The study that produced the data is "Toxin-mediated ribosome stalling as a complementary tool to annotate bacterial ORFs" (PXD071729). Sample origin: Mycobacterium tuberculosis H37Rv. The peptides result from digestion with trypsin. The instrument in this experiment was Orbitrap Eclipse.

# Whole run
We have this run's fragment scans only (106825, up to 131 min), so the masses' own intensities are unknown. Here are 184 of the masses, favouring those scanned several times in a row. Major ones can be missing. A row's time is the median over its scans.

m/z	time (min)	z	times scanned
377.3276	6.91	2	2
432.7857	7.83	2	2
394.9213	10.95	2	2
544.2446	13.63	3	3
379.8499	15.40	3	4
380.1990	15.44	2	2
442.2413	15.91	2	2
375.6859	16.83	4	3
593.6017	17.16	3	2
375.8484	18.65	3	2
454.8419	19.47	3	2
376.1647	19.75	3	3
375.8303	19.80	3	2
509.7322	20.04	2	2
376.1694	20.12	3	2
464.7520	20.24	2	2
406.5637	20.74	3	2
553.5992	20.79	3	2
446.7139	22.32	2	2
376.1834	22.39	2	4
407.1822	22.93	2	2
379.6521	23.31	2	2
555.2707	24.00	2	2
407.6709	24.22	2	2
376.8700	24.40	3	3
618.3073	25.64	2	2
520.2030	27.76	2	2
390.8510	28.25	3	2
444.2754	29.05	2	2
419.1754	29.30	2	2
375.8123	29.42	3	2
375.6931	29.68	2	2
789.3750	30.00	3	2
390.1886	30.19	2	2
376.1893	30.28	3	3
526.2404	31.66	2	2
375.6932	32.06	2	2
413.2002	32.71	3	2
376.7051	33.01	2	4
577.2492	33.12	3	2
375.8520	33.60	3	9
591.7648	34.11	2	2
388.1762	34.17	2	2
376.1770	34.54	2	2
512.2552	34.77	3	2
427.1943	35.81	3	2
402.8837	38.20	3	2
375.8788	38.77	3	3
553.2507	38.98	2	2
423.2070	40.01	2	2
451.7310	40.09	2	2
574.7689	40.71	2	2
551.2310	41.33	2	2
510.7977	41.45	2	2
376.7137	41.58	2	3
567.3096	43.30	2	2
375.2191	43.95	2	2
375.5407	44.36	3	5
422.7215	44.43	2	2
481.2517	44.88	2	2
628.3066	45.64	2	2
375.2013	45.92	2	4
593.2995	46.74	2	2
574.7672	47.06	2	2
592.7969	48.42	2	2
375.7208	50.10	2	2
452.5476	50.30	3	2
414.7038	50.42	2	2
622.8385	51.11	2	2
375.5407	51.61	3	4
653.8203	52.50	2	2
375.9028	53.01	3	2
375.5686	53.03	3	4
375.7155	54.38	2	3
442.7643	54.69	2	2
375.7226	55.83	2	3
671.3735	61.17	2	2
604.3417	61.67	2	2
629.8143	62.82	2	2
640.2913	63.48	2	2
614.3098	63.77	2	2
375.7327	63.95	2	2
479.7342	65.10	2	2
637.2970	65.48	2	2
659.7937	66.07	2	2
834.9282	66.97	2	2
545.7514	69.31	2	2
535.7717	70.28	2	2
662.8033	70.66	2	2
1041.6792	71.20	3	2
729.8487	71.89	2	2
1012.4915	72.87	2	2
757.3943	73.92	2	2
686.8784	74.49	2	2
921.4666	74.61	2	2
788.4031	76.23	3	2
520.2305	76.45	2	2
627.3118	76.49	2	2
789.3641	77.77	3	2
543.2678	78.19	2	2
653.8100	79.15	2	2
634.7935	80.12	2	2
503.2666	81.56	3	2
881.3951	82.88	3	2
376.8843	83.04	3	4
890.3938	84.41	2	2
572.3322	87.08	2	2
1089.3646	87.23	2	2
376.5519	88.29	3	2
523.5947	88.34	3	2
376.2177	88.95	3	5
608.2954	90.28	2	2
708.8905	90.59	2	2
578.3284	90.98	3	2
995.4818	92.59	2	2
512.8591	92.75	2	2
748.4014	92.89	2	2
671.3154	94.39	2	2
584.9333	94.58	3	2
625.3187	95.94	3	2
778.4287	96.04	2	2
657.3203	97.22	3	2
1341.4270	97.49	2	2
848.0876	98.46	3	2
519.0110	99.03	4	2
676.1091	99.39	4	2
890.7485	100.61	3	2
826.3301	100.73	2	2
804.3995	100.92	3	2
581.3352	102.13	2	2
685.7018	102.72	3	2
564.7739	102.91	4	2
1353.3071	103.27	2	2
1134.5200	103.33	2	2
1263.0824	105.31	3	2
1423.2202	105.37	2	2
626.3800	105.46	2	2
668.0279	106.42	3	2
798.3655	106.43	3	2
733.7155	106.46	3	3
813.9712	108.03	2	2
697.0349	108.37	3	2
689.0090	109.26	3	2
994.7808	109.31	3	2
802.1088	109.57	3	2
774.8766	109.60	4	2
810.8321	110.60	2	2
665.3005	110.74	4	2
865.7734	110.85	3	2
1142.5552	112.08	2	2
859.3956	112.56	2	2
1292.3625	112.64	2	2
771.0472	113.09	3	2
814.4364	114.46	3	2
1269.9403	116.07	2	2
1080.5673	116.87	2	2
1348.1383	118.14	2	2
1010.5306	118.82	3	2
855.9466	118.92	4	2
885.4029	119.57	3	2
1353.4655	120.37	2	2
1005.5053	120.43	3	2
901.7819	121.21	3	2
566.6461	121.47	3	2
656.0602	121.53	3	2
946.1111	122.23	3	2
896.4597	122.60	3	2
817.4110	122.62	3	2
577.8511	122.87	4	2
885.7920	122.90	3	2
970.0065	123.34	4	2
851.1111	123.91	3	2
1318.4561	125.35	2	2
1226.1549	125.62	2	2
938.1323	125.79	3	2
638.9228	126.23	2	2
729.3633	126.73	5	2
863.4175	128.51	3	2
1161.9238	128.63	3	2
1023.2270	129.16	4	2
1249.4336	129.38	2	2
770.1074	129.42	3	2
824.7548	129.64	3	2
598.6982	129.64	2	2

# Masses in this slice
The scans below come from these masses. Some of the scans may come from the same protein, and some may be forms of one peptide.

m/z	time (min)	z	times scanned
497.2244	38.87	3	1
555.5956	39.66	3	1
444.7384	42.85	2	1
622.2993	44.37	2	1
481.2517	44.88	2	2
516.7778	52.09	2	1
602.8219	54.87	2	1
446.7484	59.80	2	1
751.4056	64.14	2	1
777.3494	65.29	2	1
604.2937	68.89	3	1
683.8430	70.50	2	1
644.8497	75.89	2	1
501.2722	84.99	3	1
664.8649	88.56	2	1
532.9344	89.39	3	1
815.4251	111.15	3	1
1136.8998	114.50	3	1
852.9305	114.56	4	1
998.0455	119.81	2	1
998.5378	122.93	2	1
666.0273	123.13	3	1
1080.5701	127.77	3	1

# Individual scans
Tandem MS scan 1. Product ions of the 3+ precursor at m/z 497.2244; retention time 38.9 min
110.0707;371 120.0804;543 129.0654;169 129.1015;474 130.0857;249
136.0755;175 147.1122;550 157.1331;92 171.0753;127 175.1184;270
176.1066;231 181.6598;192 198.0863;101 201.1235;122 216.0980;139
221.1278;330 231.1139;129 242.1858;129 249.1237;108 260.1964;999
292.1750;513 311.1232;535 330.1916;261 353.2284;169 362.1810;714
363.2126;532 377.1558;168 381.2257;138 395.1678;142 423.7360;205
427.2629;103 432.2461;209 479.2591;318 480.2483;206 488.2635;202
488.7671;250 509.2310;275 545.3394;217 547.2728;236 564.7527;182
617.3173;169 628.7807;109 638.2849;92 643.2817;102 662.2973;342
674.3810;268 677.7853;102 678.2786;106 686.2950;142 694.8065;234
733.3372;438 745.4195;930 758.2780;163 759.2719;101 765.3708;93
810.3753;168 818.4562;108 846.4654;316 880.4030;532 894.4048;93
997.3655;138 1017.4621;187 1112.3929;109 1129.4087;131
Peak labels:
260.1964 y(2)
147.1122 y(1)
120.0804 immonium F
880.4030 y(8)
129.1015 y(1)-H2O
733.3372 y(7)
110.0707 immonium H
662.2973 y(6)
509.2310 y(9)(2+)
130.0857 y(1)-NH3
547.2728 y(5)
694.8065 y(12)(2+)
432.2461 y(4)
1017.4621 y(9)
564.7527 y(10)-NH3(2+)
377.1558 EQH-H2O internal
395.1678 EQH internal
686.2950 y(12)-NH3(2+)
216.0980 b(2)
242.1858 y(2)-H2O
628.7807 y(11)-H2O(2+)
198.0863 b(2)-H2O
Candidate: TNEQHFADDGDIK
Confidence in the match: near certain
Runners-up: none close
From: Possible PhiRv2 prophage protein (Rv2650c, P71947)
Another precursor seems to contribute: FTAEELRK (2+), giving b(2) 249.1237, y(4) 545.3394, y(5) 674.3810, y(6) 745.4195, y(7) 846.4654

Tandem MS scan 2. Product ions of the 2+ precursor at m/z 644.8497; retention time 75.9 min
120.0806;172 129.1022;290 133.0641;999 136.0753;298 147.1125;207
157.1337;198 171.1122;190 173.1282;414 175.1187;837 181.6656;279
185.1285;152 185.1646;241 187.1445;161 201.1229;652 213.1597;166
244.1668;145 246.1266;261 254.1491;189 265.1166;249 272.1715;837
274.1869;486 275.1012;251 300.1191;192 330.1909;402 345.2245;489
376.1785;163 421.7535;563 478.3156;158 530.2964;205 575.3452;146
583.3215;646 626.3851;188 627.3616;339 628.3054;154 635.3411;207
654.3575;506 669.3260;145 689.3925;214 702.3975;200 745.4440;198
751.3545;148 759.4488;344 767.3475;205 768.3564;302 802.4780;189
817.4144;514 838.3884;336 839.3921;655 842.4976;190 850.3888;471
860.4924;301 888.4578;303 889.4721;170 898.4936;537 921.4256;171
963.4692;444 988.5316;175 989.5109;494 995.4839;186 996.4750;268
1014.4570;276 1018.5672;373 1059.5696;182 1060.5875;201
Peak labels:
175.1187 y(1)
201.1229 b(2)
583.3215 y(5)
817.4144 y(7)
654.3575 y(6)
989.5109 y(9)
274.1869 y(2)
173.1282 a(2)
888.4578 y(8)
136.0753 immonium Y
635.3411 b(6)
Candidate: SLVTAYAPPDVR
Confidence in the match: near certain
Runners-up: none close
From: Probable acyl-CoA dehydrogenase FadE35 (fadE35, O53577)

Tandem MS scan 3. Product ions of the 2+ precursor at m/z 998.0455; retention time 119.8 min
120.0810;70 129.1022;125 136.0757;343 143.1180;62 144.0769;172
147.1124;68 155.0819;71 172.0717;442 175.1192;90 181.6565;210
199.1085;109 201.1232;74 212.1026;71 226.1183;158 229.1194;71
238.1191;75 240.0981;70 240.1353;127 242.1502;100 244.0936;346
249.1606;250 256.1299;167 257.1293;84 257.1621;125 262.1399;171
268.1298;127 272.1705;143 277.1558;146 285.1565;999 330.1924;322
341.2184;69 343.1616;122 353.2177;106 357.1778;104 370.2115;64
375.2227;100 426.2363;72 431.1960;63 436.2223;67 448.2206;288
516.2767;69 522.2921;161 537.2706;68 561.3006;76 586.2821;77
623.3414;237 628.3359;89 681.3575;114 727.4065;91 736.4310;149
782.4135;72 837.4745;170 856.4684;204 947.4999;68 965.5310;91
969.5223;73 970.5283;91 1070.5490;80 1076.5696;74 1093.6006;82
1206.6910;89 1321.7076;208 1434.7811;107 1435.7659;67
Peak labels:
285.1565 b(3)
172.0717 b(2)
136.0757 immonium Y
448.2206 b(4)
249.1606 IY-CO internal
623.3414 y(5)
1321.7076 y(11)
144.0769 a(2)
262.1399 y(2)
837.4745 y(7)
522.2921 y(4)
736.4310 y(6)
277.1558 IY internal
268.1298 b(3)-NH3
257.1621 a(3)
129.1022 y(1)-H2O
1434.7811 y(12)
357.1778 DLQ internal
375.2227 y(3)
242.1502 LQ internal
965.5310 y(8)
1206.6910 y(10)
1093.6006 y(9)
561.3006 b(5)
201.1232 ID-CO internal
1076.5696 y(9)-NH3
229.1194 ID internal
120.0810 immonium F
147.1124 y(1)
370.2115 LQQ internal
431.1960 b(4)-NH3
Candidate: NGIYIIDLQQTLTFIDK
Confidence in the match: near certain
Runners-up: none close
From: Small ribosomal subunit protein uS2 (rpsB, P9WH39)

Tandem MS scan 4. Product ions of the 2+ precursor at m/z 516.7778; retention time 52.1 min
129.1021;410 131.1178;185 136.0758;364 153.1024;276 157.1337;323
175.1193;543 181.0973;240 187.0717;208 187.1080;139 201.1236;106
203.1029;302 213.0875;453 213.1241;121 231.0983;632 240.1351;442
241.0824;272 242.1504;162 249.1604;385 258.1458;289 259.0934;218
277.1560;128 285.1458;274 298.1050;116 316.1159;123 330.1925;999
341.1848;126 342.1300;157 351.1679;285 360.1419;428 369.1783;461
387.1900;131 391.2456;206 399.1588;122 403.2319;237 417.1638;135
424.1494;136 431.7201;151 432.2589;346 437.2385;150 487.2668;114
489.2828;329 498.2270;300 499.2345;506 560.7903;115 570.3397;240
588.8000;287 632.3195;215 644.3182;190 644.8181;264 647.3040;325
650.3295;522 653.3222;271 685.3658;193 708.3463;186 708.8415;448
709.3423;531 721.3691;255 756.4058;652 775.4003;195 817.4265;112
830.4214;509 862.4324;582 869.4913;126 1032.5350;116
Peak labels:
756.4058 y(7)
175.1193 y(1)
249.1604 a(2)
136.0758 immonium Y
570.3397 y(5)
685.3658 y(6)
277.1560 b(2)
869.4913 y(8)
Candidate: YLADQGPLR
Confidence in the match: very likely
Runners-up: none close
From: Probable acyl-CoA dehydrogenase FadE35 (fadE35, O53577)
Another precursor seems to contribute: IQEGSGLSKEDIDR (3+), giving b(2) 242.1504, y(3) 403.2319, y(5) 647.3040, y(6) 775.4003, y(7) 862.4324, y(9) 1032.5350

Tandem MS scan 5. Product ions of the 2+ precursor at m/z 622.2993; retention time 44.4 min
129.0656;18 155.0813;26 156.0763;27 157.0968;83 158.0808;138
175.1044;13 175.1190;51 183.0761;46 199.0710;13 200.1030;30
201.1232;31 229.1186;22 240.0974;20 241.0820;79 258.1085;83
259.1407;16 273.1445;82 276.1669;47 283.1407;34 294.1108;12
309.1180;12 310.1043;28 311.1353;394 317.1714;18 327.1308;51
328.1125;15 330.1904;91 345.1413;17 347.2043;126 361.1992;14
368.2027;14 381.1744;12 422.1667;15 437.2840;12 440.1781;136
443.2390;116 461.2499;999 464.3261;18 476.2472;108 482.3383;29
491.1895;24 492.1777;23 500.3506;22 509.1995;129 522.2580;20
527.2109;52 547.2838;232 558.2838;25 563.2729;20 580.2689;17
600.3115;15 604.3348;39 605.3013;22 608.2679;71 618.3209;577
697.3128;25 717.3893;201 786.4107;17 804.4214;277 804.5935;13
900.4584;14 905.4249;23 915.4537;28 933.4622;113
Peak labels:
618.3209 y(6)
311.1353 b(3)
804.4214 y(8)
547.2838 y(5)
717.3893 y(7)
440.1781 b(4)
509.1995 b(5)-H2O
347.2043 y(3)
933.4622 y(9)
476.2472 y(4)
258.1085 QE internal
608.2679 b(6)-H2O
527.2109 b(5)
327.1308 QES-H2O internal
175.1190 y(1)
276.1669 y(2)
183.0761 b(2)
283.1407 a(3)
200.1030 AQ internal
915.4537 y(9)-H2O
155.0813 a(2)
697.3128 b(7)
522.2580 y(10)-H2O(2+)
240.0974 QE-H2O internal
786.4107 y(8)-H2O
345.1413 QES internal
259.1407 y(2)-NH3
600.3115 y(6)-H2O
422.1667 b(4)-H2O
294.1108 b(3)-NH3
Candidate: [-17.0265]-QAQESVAAEATR
Confidence in the match: near certain
Runners-up: none close
From: Small ribosomal subunit protein uS2 (rpsB, P9WH39)

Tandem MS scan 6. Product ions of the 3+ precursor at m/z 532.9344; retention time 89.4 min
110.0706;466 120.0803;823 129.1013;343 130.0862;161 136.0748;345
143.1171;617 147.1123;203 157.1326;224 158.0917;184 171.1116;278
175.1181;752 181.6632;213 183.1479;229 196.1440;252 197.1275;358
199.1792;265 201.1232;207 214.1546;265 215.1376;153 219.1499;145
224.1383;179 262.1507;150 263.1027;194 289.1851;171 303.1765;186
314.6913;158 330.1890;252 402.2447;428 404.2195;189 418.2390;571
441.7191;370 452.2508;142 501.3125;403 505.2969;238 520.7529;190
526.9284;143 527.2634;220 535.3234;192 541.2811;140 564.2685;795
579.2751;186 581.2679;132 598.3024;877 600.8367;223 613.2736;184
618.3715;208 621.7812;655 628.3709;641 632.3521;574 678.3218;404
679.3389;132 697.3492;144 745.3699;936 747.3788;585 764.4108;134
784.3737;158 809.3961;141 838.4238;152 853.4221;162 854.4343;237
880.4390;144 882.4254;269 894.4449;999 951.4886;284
Peak labels:
745.3699 y(6)
598.3024 y(5)
120.0803 immonium F
564.2685 y(10)(2+)
175.1181 y(1)
621.7812 y(11)(2+)
110.0706 immonium H
678.3218 y(12)(2+)
441.7191 y(7)(2+)
882.4254 y(7)
214.1546 a(2)
527.2634 p-H2O(3+) 13C
520.7529 y(9)(2+)
404.2195 y(3)
158.0917 y(1)-NH3
613.2736 y(11)-NH3(2+)
224.1383 b(2)-H2O
697.3492 b(7)-H2O
526.9284 p-H2O(3+)
452.2508 b(4)-H2O
541.2811 y(4)
Candidate: QLLDSGTHFGHQTR
Confidence in the match: near certain
Runners-up: none close
From: Small ribosomal subunit protein uS2 (rpsB, P9WH39)
Another precursor seems to contribute: AVFDMVVAGR (2+), giving b(2) 171.1116, y(3) 303.1765, y(4) 402.2447, y(5) 501.3125, y(6) 632.3521, y(7) 747.3788, y(8) 894.4449

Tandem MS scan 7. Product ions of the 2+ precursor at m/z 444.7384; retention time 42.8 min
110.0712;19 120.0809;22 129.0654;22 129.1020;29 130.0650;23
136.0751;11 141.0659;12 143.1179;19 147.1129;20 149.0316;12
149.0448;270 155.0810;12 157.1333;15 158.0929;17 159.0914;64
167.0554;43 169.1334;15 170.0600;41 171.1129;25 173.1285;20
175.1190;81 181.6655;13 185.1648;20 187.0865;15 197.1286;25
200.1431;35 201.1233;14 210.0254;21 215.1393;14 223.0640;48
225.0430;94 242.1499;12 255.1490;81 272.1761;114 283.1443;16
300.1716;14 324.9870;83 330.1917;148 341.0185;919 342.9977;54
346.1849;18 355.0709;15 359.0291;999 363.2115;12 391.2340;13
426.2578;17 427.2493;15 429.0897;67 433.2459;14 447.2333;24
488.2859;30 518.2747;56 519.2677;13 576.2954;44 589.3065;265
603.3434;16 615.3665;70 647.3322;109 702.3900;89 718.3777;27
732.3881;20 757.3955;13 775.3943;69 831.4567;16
Peak labels:
589.3065 y(6)
272.1761 a(2)
702.3900 y(7)
175.1190 y(1)
159.0914 immonium W
518.2747 y(5)
447.2333 y(4)
346.1849 y(3)
158.0929 y(1)-NH3
300.1716 b(2)
Candidate: WLAATGNR
Confidence in the match: near certain
Runners-up: none close
From: Possible PhiRv2 prophage protein (Rv2650c, P71947)

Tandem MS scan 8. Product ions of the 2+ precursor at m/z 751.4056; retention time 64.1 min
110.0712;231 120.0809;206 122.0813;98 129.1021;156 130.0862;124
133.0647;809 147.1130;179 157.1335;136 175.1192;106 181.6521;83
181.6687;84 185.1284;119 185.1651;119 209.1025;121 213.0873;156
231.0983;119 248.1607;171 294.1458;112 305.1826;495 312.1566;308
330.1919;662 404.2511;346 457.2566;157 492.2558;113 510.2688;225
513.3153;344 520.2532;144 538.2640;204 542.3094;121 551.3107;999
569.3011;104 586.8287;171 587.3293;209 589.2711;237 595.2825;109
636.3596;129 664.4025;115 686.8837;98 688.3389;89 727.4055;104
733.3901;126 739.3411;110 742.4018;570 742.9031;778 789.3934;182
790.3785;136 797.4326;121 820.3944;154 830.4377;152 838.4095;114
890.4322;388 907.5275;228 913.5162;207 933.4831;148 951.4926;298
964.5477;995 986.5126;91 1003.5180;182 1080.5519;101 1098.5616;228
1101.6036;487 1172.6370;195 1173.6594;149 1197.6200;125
Peak labels:
964.5477 y(10)
742.9031 p-H2O(2+) 13C
742.4018 p-H2O(2+)
305.1826 y(3)
1101.6036 y(11)
404.2511 y(4)
312.1566 b(3)-H2O
951.4926 b(10)
110.0712 immonium H
1098.5616 b(11)
907.5275 y(9)
510.2688 a(5)
587.3293 y(12)(2+) 13C
120.0809 immonium F
538.2640 b(5)
1172.6370 y(12)
147.1130 y(1)
586.8287 y(12)(2+)
248.1607 y(2)
213.0873 b(2)-H2O
129.1021 y(1)-H2O
820.3944 b(9)-H2O
933.4831 b(10)-H2O
520.2532 b(5)-H2O
636.3596 y(13)(2+)
1197.6200 b(12)
130.0862 y(1)-NH3
542.3094 y(11)-H2O(2+)
209.1025 AH internal
231.0983 b(2)
664.4025 y(6)
838.4095 b(9)
739.3411 b(8)
595.2825 b(6)
1080.5519 b(11)-H2O
686.8837 y(14)(2+)
Candidate: ETVAHGGSVLFVGTK
Confidence in the match: near certain
Runners-up: none close
From: Small ribosomal subunit protein uS2 (rpsB, P9WH39)
Another precursor seems to contribute: ALADQLTTVGNDAGR (2+), giving y(1) 175.1192, b(2) 185.1284, y(6) 589.2711, y(7) 688.3389, y(9) 890.4322, y(10) 1003.5180

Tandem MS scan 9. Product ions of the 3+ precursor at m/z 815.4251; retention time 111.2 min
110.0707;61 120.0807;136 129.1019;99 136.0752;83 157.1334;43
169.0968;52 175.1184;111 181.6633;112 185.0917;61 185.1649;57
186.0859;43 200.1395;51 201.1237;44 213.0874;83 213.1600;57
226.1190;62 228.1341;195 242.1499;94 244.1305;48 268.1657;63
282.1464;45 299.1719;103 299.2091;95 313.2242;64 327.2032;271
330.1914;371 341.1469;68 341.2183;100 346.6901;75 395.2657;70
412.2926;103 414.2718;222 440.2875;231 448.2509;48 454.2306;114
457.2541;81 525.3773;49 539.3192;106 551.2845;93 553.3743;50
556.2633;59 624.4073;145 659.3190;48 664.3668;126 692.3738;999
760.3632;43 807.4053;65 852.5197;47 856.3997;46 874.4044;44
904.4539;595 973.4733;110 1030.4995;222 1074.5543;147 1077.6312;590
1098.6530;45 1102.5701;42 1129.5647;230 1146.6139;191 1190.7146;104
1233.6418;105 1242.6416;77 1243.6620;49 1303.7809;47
Peak labels:
692.3738 y(6)
904.4539 y(8)
1129.5647 b(11)
1030.4995 b(10)
1074.5543 y(10)
120.0807 immonium F
175.1184 y(1)
973.4733 b(9)
299.1719 LQG internal
341.2183 VLQ internal
1242.6416 b(12)
346.6901 y(6)(2+)
807.4053 y(7)
268.1657 GLP internal
110.0707 immonium H
659.3190 b(6)
448.2509 y(4)
856.3997 b(8)-H2O
874.4044 b(8)
760.3632 b(7)
Candidate: TSSVFHTNVGVLQGLPDPFTATR
Confidence in the match: near certain
Runners-up: none close
From: Anthranilate synthase component 2 (trpG, P9WN35)

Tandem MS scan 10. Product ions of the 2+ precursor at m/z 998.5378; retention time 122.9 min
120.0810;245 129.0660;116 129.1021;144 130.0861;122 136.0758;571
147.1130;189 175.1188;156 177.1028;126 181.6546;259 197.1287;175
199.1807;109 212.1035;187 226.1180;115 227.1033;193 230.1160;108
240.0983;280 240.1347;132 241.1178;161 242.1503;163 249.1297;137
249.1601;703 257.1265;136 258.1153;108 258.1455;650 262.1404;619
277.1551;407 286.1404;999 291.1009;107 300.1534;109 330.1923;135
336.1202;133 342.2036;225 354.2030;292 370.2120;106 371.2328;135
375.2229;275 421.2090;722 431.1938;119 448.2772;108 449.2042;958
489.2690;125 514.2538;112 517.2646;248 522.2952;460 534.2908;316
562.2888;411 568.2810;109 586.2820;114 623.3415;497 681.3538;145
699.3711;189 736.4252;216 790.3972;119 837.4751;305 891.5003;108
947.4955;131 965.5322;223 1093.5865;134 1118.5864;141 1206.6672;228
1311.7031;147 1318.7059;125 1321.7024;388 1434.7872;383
Compared with scan 3, this peptide measures about 0.98 Da heavier. Shared peaks include that scan's y(5), y(6), y(7), y(8), y(9), y(10), y(11) and y(12). Moved by the same mass: scan 3's b(3) to 286.1404, b(4) to 449.2042, b(5) to 562.2888.
Peak labels:
286.1404 b(3)
449.2042 b(4)
421.2090 a(4)
249.1601 IY-CO internal
258.1455 a(3)
262.1404 y(2)
136.0758 immonium Y
623.3415 y(5)
522.2952 y(4)
562.2888 b(5)
277.1551 IY internal
1321.7024 y(11)
1434.7872 y(12)
534.2908 a(5)
837.4751 y(7)
375.2229 y(3)
120.0810 immonium F
1206.6672 y(10)
342.2036 IID internal
965.5322 y(8)
736.4252 y(6)
147.1130 y(1)
212.1035 QT-H2O internal
242.1503 LQ internal
129.1021 y(1)-H2O
257.1265 QQ internal
1093.5865 y(9)
130.0861 y(1)-NH3
790.3972 b(7)
431.1938 b(4)-H2O
230.1160 QT internal
370.2120 LQQ internal
Candidate: N[+0.9840]GIYIIDLQQTLTFIDK
Confidence in the match: near certain
Runners-up: none close
From: Small ribosomal subunit protein uS2 (rpsB, P9WH39)

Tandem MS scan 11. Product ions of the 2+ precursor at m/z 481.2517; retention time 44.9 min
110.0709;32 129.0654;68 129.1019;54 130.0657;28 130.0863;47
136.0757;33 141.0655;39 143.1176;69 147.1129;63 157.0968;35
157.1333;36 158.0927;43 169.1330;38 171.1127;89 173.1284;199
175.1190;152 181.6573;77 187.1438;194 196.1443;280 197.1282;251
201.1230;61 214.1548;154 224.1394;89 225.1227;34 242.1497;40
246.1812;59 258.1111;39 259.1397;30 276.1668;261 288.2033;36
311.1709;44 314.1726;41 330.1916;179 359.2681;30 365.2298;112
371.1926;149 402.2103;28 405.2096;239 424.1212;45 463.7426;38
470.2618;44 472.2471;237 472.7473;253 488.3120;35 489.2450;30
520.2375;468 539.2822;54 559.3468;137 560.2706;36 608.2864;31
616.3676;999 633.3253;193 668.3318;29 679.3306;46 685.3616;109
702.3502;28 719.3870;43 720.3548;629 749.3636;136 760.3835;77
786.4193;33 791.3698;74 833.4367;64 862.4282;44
Peak labels:
720.3548 y(6)
520.2375 y(4)
276.1668 y(2)
472.7473 p-H2O(2+) 13C
405.2096 y(3)
472.2471 p-H2O(2+)
633.3253 y(5)
214.1548 a(2)
175.1190 y(1)
224.1394 b(2)-H2O
833.4367 y(7)
539.2822 b(5)-H2O
311.1709 b(3)-H2O
158.0927 y(1)-NH3
242.1497 b(2)
225.1227 b(2)-NH3
259.1397 y(2)-NH3
668.3318 b(6)-H2O
Candidate: QLSLDETR
Confidence in the match: near certain
Runners-up: none close
From: Possible PhiRv2 prophage protein (Rv2650c, P71947)

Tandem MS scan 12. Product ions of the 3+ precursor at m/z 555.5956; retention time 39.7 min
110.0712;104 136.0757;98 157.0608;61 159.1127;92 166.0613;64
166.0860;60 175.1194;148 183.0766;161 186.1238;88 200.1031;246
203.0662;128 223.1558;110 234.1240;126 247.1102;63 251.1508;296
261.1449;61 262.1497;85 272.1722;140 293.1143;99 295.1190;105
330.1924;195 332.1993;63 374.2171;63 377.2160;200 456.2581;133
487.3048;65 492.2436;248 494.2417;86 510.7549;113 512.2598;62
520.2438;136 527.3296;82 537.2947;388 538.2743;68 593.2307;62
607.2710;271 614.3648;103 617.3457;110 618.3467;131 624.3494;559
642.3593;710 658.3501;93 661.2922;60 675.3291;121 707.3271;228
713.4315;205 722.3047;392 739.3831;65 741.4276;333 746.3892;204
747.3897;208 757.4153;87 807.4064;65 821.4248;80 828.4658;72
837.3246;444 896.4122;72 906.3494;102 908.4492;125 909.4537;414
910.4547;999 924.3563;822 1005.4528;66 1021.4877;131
Peak labels:
924.3563 y(8)
642.3593 b(6)
624.3494 b(6)-H2O
837.3246 y(7)
722.3047 y(6)
741.4276 b(7)
607.2710 y(5)
492.2436 y(4)
713.4315 a(7)
377.2160 y(3)
175.1194 y(1)
456.2581 b(4)
614.3648 a(6)
906.3494 y(8)-H2O
828.4658 b(8)
Candidate: LRDAVSVSDDDDTTR
Confidence in the match: near certain
Runners-up: none close
From: Probable acyl-CoA dehydrogenase FadE35 (fadE35, O53577)

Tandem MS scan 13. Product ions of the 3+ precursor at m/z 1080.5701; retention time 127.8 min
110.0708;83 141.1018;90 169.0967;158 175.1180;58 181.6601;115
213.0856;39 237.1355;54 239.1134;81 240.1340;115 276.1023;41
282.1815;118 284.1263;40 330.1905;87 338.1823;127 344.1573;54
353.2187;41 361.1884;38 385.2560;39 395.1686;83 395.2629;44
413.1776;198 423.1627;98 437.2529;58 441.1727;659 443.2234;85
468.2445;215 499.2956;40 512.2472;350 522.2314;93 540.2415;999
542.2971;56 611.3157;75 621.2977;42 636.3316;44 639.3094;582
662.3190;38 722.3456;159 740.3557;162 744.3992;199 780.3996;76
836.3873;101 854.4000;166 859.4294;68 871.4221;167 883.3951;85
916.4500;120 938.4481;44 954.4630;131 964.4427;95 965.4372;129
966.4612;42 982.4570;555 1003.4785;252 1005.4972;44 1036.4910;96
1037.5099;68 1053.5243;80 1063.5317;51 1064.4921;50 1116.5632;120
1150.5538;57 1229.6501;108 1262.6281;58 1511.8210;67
Peak labels:
1003.4785 y(10)
744.3992 y(7)
916.4500 y(9)
1116.5632 y(11)
1229.6501 y(12)
1036.4910 b(11)
859.4294 y(8)
175.1180 y(1)
1262.6281 b(13)
276.1023 b(3)
499.2956 y(4)
385.2560 y(3)
Candidate: AM[+15.9949]GLVDTAGGFLIPAALDPAILLSGDGSTNPIR
Confidence in the match: very likely
Runners-up: none close
From: Possible PhiRv2 prophage protein (Rv2650c, P71947)

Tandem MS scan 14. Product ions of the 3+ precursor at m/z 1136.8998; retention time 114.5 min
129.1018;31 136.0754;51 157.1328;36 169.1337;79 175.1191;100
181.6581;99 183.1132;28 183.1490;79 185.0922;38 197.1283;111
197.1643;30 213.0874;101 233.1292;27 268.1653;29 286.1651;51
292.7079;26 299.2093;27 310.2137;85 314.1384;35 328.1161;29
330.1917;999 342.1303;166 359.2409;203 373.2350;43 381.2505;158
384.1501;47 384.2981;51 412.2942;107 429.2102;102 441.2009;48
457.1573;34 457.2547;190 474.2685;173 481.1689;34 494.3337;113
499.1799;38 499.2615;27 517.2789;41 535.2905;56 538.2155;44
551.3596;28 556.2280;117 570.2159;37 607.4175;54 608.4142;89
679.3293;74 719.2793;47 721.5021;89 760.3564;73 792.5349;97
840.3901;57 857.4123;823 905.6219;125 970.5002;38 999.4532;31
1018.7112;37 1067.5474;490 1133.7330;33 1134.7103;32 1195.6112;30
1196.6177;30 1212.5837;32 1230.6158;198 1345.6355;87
Peak labels:
857.4123 y(8)
1067.5474 y(10)
359.2409 y(3)
1230.6158 y(11)
474.2685 y(4)
342.1303 PDE internal
381.2505 LGIP internal
905.6219 b(9)
556.2280 PDEVD internal
494.3337 PVIAI internal
197.1283 PV internal
412.2942 b(4)
429.2102 y(8)(2+)
213.0874 DP internal
175.1191 y(1)
792.5349 b(8)
721.5021 b(7)
608.4142 b(6)
1345.6355 y(12)
310.2137 IPV internal
169.1337 PV-CO internal
760.3564 y(7)
840.3901 y(8)-NH3
607.4175 PVIAIL internal
136.0754 immonium Y
384.2981 a(4)
441.2009 PDEV internal
384.1501 PGND internal
185.0922 DP-CO internal
970.5002 y(9)
499.1799 PGNDD internal
570.2159 PGNDDA internal
1018.7112 b(10)
457.1573 DPDE internal
1133.7330 b(11)
268.1653 GIP internal
328.1161 DPD internal
299.2093 b(3)
Candidate: KLGIPVIAILDTNC[+57.0215]DPDEVDYPIPGNDDAIR
Confidence in the match: very likely
Runners-up: none close
From: Small ribosomal subunit protein uS2 (rpsB, P9WH39)

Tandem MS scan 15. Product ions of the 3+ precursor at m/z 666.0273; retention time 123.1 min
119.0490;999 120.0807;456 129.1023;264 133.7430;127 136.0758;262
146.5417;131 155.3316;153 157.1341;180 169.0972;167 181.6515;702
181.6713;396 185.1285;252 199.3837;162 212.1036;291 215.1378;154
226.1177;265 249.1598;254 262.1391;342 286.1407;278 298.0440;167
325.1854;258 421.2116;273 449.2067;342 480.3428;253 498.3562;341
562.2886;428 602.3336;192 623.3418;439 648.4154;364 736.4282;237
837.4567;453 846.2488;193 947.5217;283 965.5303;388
Same neutral mass as scan 10, in a different charge state and at about the same time. Shared peaks include scan 10's b(3), b(4), b(5), y(2), y(5), y(6) and y(8).
Peak labels:
120.0807 immonium F
623.3418 y(5)
562.2886 b(5)
965.5303 y(8)
262.1391 y(2)
449.2067 b(4)
947.5217 y(8)-H2O
286.1407 b(3)
421.2116 a(4)
129.1023 y(1)-H2O
136.0758 immonium Y
736.4282 y(6)
Candidate: N[+0.9840]GIYIIDLQQTLTFIDK
Confidence in the match: very likely
Runners-up: none close
From: Small ribosomal subunit protein uS2 (rpsB, P9WH39)

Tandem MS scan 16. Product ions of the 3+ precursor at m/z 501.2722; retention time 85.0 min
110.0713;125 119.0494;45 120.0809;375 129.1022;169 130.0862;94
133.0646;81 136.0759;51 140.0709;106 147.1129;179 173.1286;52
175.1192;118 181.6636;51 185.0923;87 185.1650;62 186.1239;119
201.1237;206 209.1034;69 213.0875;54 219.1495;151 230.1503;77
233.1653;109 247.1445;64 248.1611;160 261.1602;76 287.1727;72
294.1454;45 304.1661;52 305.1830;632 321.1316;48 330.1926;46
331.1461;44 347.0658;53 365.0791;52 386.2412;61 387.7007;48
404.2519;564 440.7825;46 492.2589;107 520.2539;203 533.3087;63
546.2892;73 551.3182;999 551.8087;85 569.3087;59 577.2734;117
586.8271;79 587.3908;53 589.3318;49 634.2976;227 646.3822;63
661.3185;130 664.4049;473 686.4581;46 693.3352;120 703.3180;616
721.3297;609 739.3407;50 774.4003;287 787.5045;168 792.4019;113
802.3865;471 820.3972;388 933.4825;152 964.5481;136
The same neutral mass as scan 8, in a different charge state, but 21 min later. Recurring here: scan 8's b(8), y(1), y(2), y(3), y(4), y(6), y(10) and y(12)(2+).
Peak labels:
551.3182 y(5)
305.1830 y(3)
721.3297 b(8)-H2O
404.2519 y(4)
664.4049 y(6)
820.3972 b(9)-H2O
120.0809 immonium F
634.2976 b(7)-H2O
201.1237 TV internal
520.2539 b(5)-H2O
147.1129 y(1)
129.1022 y(1)-H2O
248.1611 y(2)
933.4825 b(10)-H2O
219.1495 FV-CO internal
964.5481 y(10)
110.0713 immonium H
577.2734 b(6)-H2O
233.1653 LF-CO internal
130.0862 y(1)-NH3
586.8271 y(12)(2+)
230.1503 y(2)-H2O
261.1602 LF internal
287.1727 y(3)-H2O
209.1034 AH internal
247.1445 FV internal
533.3087 y(5)-H2O
386.2412 y(4)-H2O
213.0875 b(2)-H2O
173.1286 TV-CO internal
304.1661 FVG internal
739.3407 b(8)
Candidate: ETVAHGGSVLFVGTK
Confidence in the match: near certain
Runners-up: none close
From: Small ribosomal subunit protein uS2 (rpsB, P9WH39)

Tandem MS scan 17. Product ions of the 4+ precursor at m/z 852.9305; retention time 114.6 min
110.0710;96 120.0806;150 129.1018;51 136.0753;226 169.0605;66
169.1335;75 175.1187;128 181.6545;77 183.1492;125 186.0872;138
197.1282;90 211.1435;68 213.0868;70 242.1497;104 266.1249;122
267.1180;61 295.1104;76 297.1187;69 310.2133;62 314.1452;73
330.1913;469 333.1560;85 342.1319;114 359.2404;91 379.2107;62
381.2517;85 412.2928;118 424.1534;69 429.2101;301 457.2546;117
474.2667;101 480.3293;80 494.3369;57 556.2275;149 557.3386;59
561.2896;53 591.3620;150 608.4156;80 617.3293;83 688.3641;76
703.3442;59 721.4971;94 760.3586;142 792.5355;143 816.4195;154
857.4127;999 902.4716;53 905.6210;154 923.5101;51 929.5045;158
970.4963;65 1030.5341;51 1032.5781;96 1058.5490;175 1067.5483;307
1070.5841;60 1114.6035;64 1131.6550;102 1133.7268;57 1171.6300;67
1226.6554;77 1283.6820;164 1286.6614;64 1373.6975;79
The same neutral mass as scan 14, in a different charge state and at about the same time. The peaks in common include that scan's y(1), y(3), y(4), y(7), y(8), y(8)(2+), y(9) and y(10).
Peak labels:
857.4127 y(8)
1067.5483 y(10)
429.2101 y(8)(2+)
136.0753 immonium Y
905.6210 b(9)
556.2275 PDEVD internal
792.5355 b(8)
760.3586 y(7)
175.1187 y(1)
412.2928 b(4)
342.1319 PDE internal
474.2667 y(4)
721.4971 b(7)
359.2404 y(3)
381.2517 LGIP internal
608.4156 b(6)
970.4963 y(9)
310.2133 IPV internal
703.3442 y(6)
1133.7268 b(11)
494.3369 PVIAI internal
Candidate: KLGIPVIAILDTNC[+57.0215]DPDEVDYPIPGNDDAIR
Confidence in the match: very likely
Runners-up: none close
From: Small ribosomal subunit protein uS2 (rpsB, P9WH39)

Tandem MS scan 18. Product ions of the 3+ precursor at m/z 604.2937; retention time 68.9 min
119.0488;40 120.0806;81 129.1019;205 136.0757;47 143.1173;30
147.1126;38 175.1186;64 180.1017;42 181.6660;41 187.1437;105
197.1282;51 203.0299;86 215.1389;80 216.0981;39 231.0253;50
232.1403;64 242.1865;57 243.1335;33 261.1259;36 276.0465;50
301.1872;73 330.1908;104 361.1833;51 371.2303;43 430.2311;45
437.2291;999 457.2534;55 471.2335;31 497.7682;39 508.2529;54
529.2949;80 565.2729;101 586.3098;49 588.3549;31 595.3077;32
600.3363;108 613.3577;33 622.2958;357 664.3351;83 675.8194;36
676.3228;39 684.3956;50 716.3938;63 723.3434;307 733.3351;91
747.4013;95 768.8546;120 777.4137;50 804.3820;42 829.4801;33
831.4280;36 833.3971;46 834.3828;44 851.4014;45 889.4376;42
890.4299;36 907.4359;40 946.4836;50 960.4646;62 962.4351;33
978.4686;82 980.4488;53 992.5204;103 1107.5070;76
Peak labels:
622.2958 y(6)
723.3434 y(7)
565.2729 y(5)
120.0806 immonium F
175.1186 y(1)
232.1403 y(2)
960.4646 b(8)
242.1865 b(2)
508.2529 y(4)
980.4488 y(9)
361.1833 y(3)
684.3956 b(6)
833.3971 y(8)-H2O
851.4014 y(8)
834.3828 y(8)-NH3
371.2303 b(3)
216.0981 TGG internal
831.4280 b(7)
962.4351 y(9)-H2O
613.3577 b(5)
Candidate: LKELEAM[+15.9949]EQTGGFEGR
Confidence in the match: near certain
Runners-up: none close
From: Small ribosomal subunit protein uS2 (rpsB, P9WH39)

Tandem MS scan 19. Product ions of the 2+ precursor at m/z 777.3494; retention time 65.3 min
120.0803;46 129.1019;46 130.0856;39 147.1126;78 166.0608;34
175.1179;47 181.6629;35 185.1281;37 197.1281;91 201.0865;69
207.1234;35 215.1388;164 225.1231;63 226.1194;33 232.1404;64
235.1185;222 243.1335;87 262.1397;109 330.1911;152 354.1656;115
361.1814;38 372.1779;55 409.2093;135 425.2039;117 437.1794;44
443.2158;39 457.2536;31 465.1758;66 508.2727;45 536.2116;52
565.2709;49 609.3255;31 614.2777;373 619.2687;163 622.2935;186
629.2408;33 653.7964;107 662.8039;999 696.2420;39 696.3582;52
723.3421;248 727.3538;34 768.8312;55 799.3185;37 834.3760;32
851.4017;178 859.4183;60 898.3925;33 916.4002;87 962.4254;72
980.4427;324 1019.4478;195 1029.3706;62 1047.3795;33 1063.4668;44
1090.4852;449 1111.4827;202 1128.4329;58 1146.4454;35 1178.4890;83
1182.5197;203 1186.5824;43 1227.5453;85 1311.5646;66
Compared with scan 18, the neutral mass is about 257.18 Da lighter. The peaks in common include scan 18's y(1), y(2), y(3), y(5), y(6), y(7), y(8) and y(9).
Peak labels:
980.4427 y(9)
723.3421 y(7)
1182.5197 y(11)
1111.4827 y(10)
622.2935 y(6)
851.4017 y(8)
215.1388 a(2)
425.2039 b(4)-H2O
354.1656 b(3)-H2O
243.1335 b(2)
962.4254 y(9)-H2O
1311.5646 y(12)
232.1404 y(2)
225.1231 b(2)-H2O
372.1779 b(3)
768.8312 p-NH3(2+)
565.2709 y(5)
175.1179 y(1)
120.0803 immonium F
443.2158 b(4)
361.1814 y(3)
834.3760 y(8)-NH3
Candidate: ELEAMEQTGGFEGR
Confidence in the match: near certain
Runners-up: none close
From: Small ribosomal subunit protein uS2 (rpsB, P9WH39)
Another precursor seems to contribute: DDPHAC[+57.0215]YSTVFDK (2+), giving y(1) 147.1126, y(2) 262.1397, y(3) 409.2093, b(4) 465.1758, y(4) 508.2727, b(5) 536.2116, y(5) 609.3255, b(6) 696.2420, y(6) 696.3582, y(7) 859.4183, y(8) 1019.4478, b(9) 1047.3795, y(9) 1090.4852, b(10) 1146.4454, y(10) 1227.5453

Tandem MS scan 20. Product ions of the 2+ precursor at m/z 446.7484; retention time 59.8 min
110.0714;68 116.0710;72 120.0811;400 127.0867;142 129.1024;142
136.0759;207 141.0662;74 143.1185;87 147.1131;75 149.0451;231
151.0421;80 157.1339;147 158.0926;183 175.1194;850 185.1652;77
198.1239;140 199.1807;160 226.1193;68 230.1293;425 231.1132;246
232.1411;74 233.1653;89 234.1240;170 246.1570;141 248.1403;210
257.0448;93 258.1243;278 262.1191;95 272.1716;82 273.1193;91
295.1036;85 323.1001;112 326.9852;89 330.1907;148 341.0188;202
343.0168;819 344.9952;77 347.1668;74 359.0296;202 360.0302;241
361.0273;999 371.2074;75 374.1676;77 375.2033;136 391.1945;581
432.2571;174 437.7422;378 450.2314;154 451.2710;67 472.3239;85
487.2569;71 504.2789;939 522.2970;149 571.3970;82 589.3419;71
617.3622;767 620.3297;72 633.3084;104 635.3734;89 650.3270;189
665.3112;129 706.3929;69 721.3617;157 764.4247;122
Peak labels:
504.2789 y(4)
175.1194 y(1)
617.3622 y(5)
391.1945 y(3)
120.0811 immonium F
437.7422 p-H2O(2+)
258.1243 b(2)-H2O
248.1403 a(2)
158.0926 y(1)-NH3
764.4247 y(6)
273.1193 y(2)-NH3
374.1676 y(3)-NH3
371.2074 b(3)-H2O
487.2569 y(4)-NH3
Candidate: QFIITDR
Confidence in the match: near certain
Runners-up: none close
From: Possible PhiRv2 prophage protein (Rv2650c, P71947)

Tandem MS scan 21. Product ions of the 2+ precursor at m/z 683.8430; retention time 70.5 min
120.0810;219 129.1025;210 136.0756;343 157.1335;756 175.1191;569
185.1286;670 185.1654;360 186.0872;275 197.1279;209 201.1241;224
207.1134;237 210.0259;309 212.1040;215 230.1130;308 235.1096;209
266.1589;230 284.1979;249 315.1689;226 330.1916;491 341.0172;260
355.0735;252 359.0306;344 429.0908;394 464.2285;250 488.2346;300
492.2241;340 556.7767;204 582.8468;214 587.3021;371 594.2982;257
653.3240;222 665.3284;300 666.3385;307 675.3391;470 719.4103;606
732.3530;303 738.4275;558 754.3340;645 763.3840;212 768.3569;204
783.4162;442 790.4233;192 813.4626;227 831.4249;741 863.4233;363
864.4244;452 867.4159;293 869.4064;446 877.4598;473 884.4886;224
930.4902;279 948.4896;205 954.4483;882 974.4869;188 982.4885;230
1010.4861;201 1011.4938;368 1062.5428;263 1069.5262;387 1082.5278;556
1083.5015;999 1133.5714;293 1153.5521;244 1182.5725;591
Peak labels:
1083.5015 y(9)
954.4483 y(8)
157.1335 a(2)
185.1286 b(2)
754.3340 y(6)
175.1191 y(1)
136.0756 immonium Y
867.4159 y(7)
594.2982 y(5)
284.1979 b(3)
Candidate: ALVESLC[+57.0215]YAGQR
Confidence in the match: near certain
Runners-up: none close
From: Probable acyl-CoA dehydrogenase FadE35 (fadE35, O53577)

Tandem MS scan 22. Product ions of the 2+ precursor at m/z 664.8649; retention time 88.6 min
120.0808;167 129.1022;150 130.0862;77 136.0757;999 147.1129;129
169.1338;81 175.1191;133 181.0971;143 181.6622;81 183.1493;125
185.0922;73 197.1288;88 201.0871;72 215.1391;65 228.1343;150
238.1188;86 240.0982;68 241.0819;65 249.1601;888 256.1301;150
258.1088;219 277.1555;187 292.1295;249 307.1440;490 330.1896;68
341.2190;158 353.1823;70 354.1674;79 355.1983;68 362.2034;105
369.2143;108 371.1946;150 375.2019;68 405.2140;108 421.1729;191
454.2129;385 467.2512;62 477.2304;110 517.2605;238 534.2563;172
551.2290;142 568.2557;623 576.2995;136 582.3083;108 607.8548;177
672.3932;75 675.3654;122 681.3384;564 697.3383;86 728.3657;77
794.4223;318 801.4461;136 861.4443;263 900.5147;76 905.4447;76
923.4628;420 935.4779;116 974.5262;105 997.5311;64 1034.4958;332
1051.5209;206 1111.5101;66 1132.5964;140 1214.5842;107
Peak labels:
861.4443 y(7)
129.1022 y(1)-H2O
1132.5964 y(10)
576.2995 y(5)
147.1129 y(1)
675.3654 y(6)
477.2304 y(4)
362.2034 y(3)
974.5262 y(8)
197.1288 b(2)
169.1338 a(2)
130.0862 y(1)-NH3
355.1983 b(4)
Candidate: VPSAIWVVDTNK
Confidence in the match: very likely
Runners-up: none close
From: Small ribosomal subunit protein uS2 (rpsB, P9WH39)
Another precursor seems to contribute: IYQEIINFC[+57.0215]K (2+), giving b(2) 277.1555, y(2) 307.1440, b(3) 405.2140, y(3) 454.2129, b(4) 534.2563, y(4) 568.2557, y(5) 681.3384, y(6) 794.4223, y(7) 923.4628, y(8) 1051.5209, y(9) 1214.5842

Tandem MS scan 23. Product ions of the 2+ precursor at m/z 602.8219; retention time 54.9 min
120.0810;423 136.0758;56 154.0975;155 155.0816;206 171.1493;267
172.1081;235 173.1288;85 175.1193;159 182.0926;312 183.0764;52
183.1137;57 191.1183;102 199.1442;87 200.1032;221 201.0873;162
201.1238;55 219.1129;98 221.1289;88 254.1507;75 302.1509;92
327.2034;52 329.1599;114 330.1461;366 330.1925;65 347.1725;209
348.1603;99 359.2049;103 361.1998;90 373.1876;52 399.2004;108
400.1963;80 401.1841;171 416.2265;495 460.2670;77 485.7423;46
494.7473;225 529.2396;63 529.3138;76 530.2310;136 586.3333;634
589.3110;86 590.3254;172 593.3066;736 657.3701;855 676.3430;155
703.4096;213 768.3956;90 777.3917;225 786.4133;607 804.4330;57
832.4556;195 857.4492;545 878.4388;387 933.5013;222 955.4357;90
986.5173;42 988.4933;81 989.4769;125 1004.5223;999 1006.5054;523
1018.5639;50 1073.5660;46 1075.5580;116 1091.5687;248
Peak labels:
1006.5054 y(8)
878.4388 y(7)
171.1493 a(2)
777.3917 y(6)
494.7473 y(8)-H2O(2+)
175.1193 y(1)
676.3430 y(5)
989.4769 y(8)-NH3
361.1998 y(2)
199.1442 b(2)
589.3110 y(4)
988.4933 y(8)-H2O
460.2670 y(3)
327.2034 b(3)
Candidate: VVQTTSEVWR
Confidence in the match: near certain
Runners-up: none close
From: Possible PhiRv2 prophage protein (Rv2650c, P71947)
Another precursor seems to contribute: QAFAEAGIGPSR (2+), giving b(2) 200.1032, b(3) 347.1725, y(3) 359.2049, y(4) 416.2265, y(5) 529.3138, y(6) 586.3333, y(7) 657.3701, y(8) 786.4133, y(9) 857.4492, y(10) 1004.5223, y(11) 1075.5580

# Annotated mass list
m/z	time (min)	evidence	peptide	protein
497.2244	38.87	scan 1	TNEQHFADDGDIK	Possible PhiRv2 prophage protein (P71947)
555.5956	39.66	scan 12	LRDAVSVSDDDDTTR	fadE35
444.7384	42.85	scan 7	WLAATGNR	Possible PhiRv2 prophage protein (P71947)
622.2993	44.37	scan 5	[-17.0265]-QAQESVAAEATR	rpsB
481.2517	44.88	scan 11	QLSLDETR	Possible PhiRv2 prophage protein (P71947)
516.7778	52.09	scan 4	YLADQGPLR	fadE35
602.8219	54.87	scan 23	VVQTTSEVWR	Possible PhiRv2 prophage protein (P71947)
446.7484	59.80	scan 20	QFIITDR	Possible PhiRv2 prophage protein (P71947)
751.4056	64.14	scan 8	ETVAHGGSVLFVGTK	rpsB
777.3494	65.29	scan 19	ELEAMEQTGGFEGR	rpsB
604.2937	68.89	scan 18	LKELEAM[+15.9949]EQTGGFEGR	rpsB
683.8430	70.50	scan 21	ALVESLC[+57.0215]YAGQR	fadE35
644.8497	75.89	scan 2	SLVTAYAPPDVR	fadE35
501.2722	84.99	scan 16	ETVAHGGSVLFVGTK	rpsB
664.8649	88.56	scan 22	VPSAIWVVDTNK	rpsB
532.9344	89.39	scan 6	QLLDSGTHFGHQTR	rpsB
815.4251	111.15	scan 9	TSSVFHTNVGVLQGLPDPFTATR	trpG
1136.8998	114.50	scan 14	KLGIPVIAILDTNC[+57.0215]DPDEVDYPIPGNDDAIR	rpsB
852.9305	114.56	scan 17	KLGIPVIAILDTNC[+57.0215]DPDEVDYPIPGNDDAIR	rpsB
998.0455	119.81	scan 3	NGIYIIDLQQTLTFIDK	rpsB
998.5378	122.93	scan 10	N[+0.9840]GIYIIDLQQTLTFIDK	rpsB
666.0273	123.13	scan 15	N[+0.9840]GIYIIDLQQTLTFIDK	rpsB
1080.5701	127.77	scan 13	AM[+15.9949]GLVDTAGGFLIPAALDPAILLSGDGSTNPIR	Possible PhiRv2 prophage protein (P71947)

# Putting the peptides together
- Scans 1, 7, 11, 13, 20 and 23: 6 peptides of Possible PhiRv2 prophage protein (Rv2650c, P71947). These scans cover residues 2-22, 141-148, 188-220, 225-234 and 424-430 of its 479 residues.
- Scans 2, 4, 12 and 21: 4 peptides of Probable acyl-CoA dehydrogenase FadE35 (fadE35, O53577). These scans cover residues 163-174, 337-348, 474-488 and 559-567 of its 593 residues.
- Scans 3, 5, 6, 8, 10, 14, 15, 16, 17, 18, 19 and 22: 8 peptides of Small ribosomal subunit protein uS2 (rpsB, P9WH39). These scans cover residues 8-21, 36-52, 59-73, 75-86, 114-129, 157-168 and 178-208 of its 287 residues.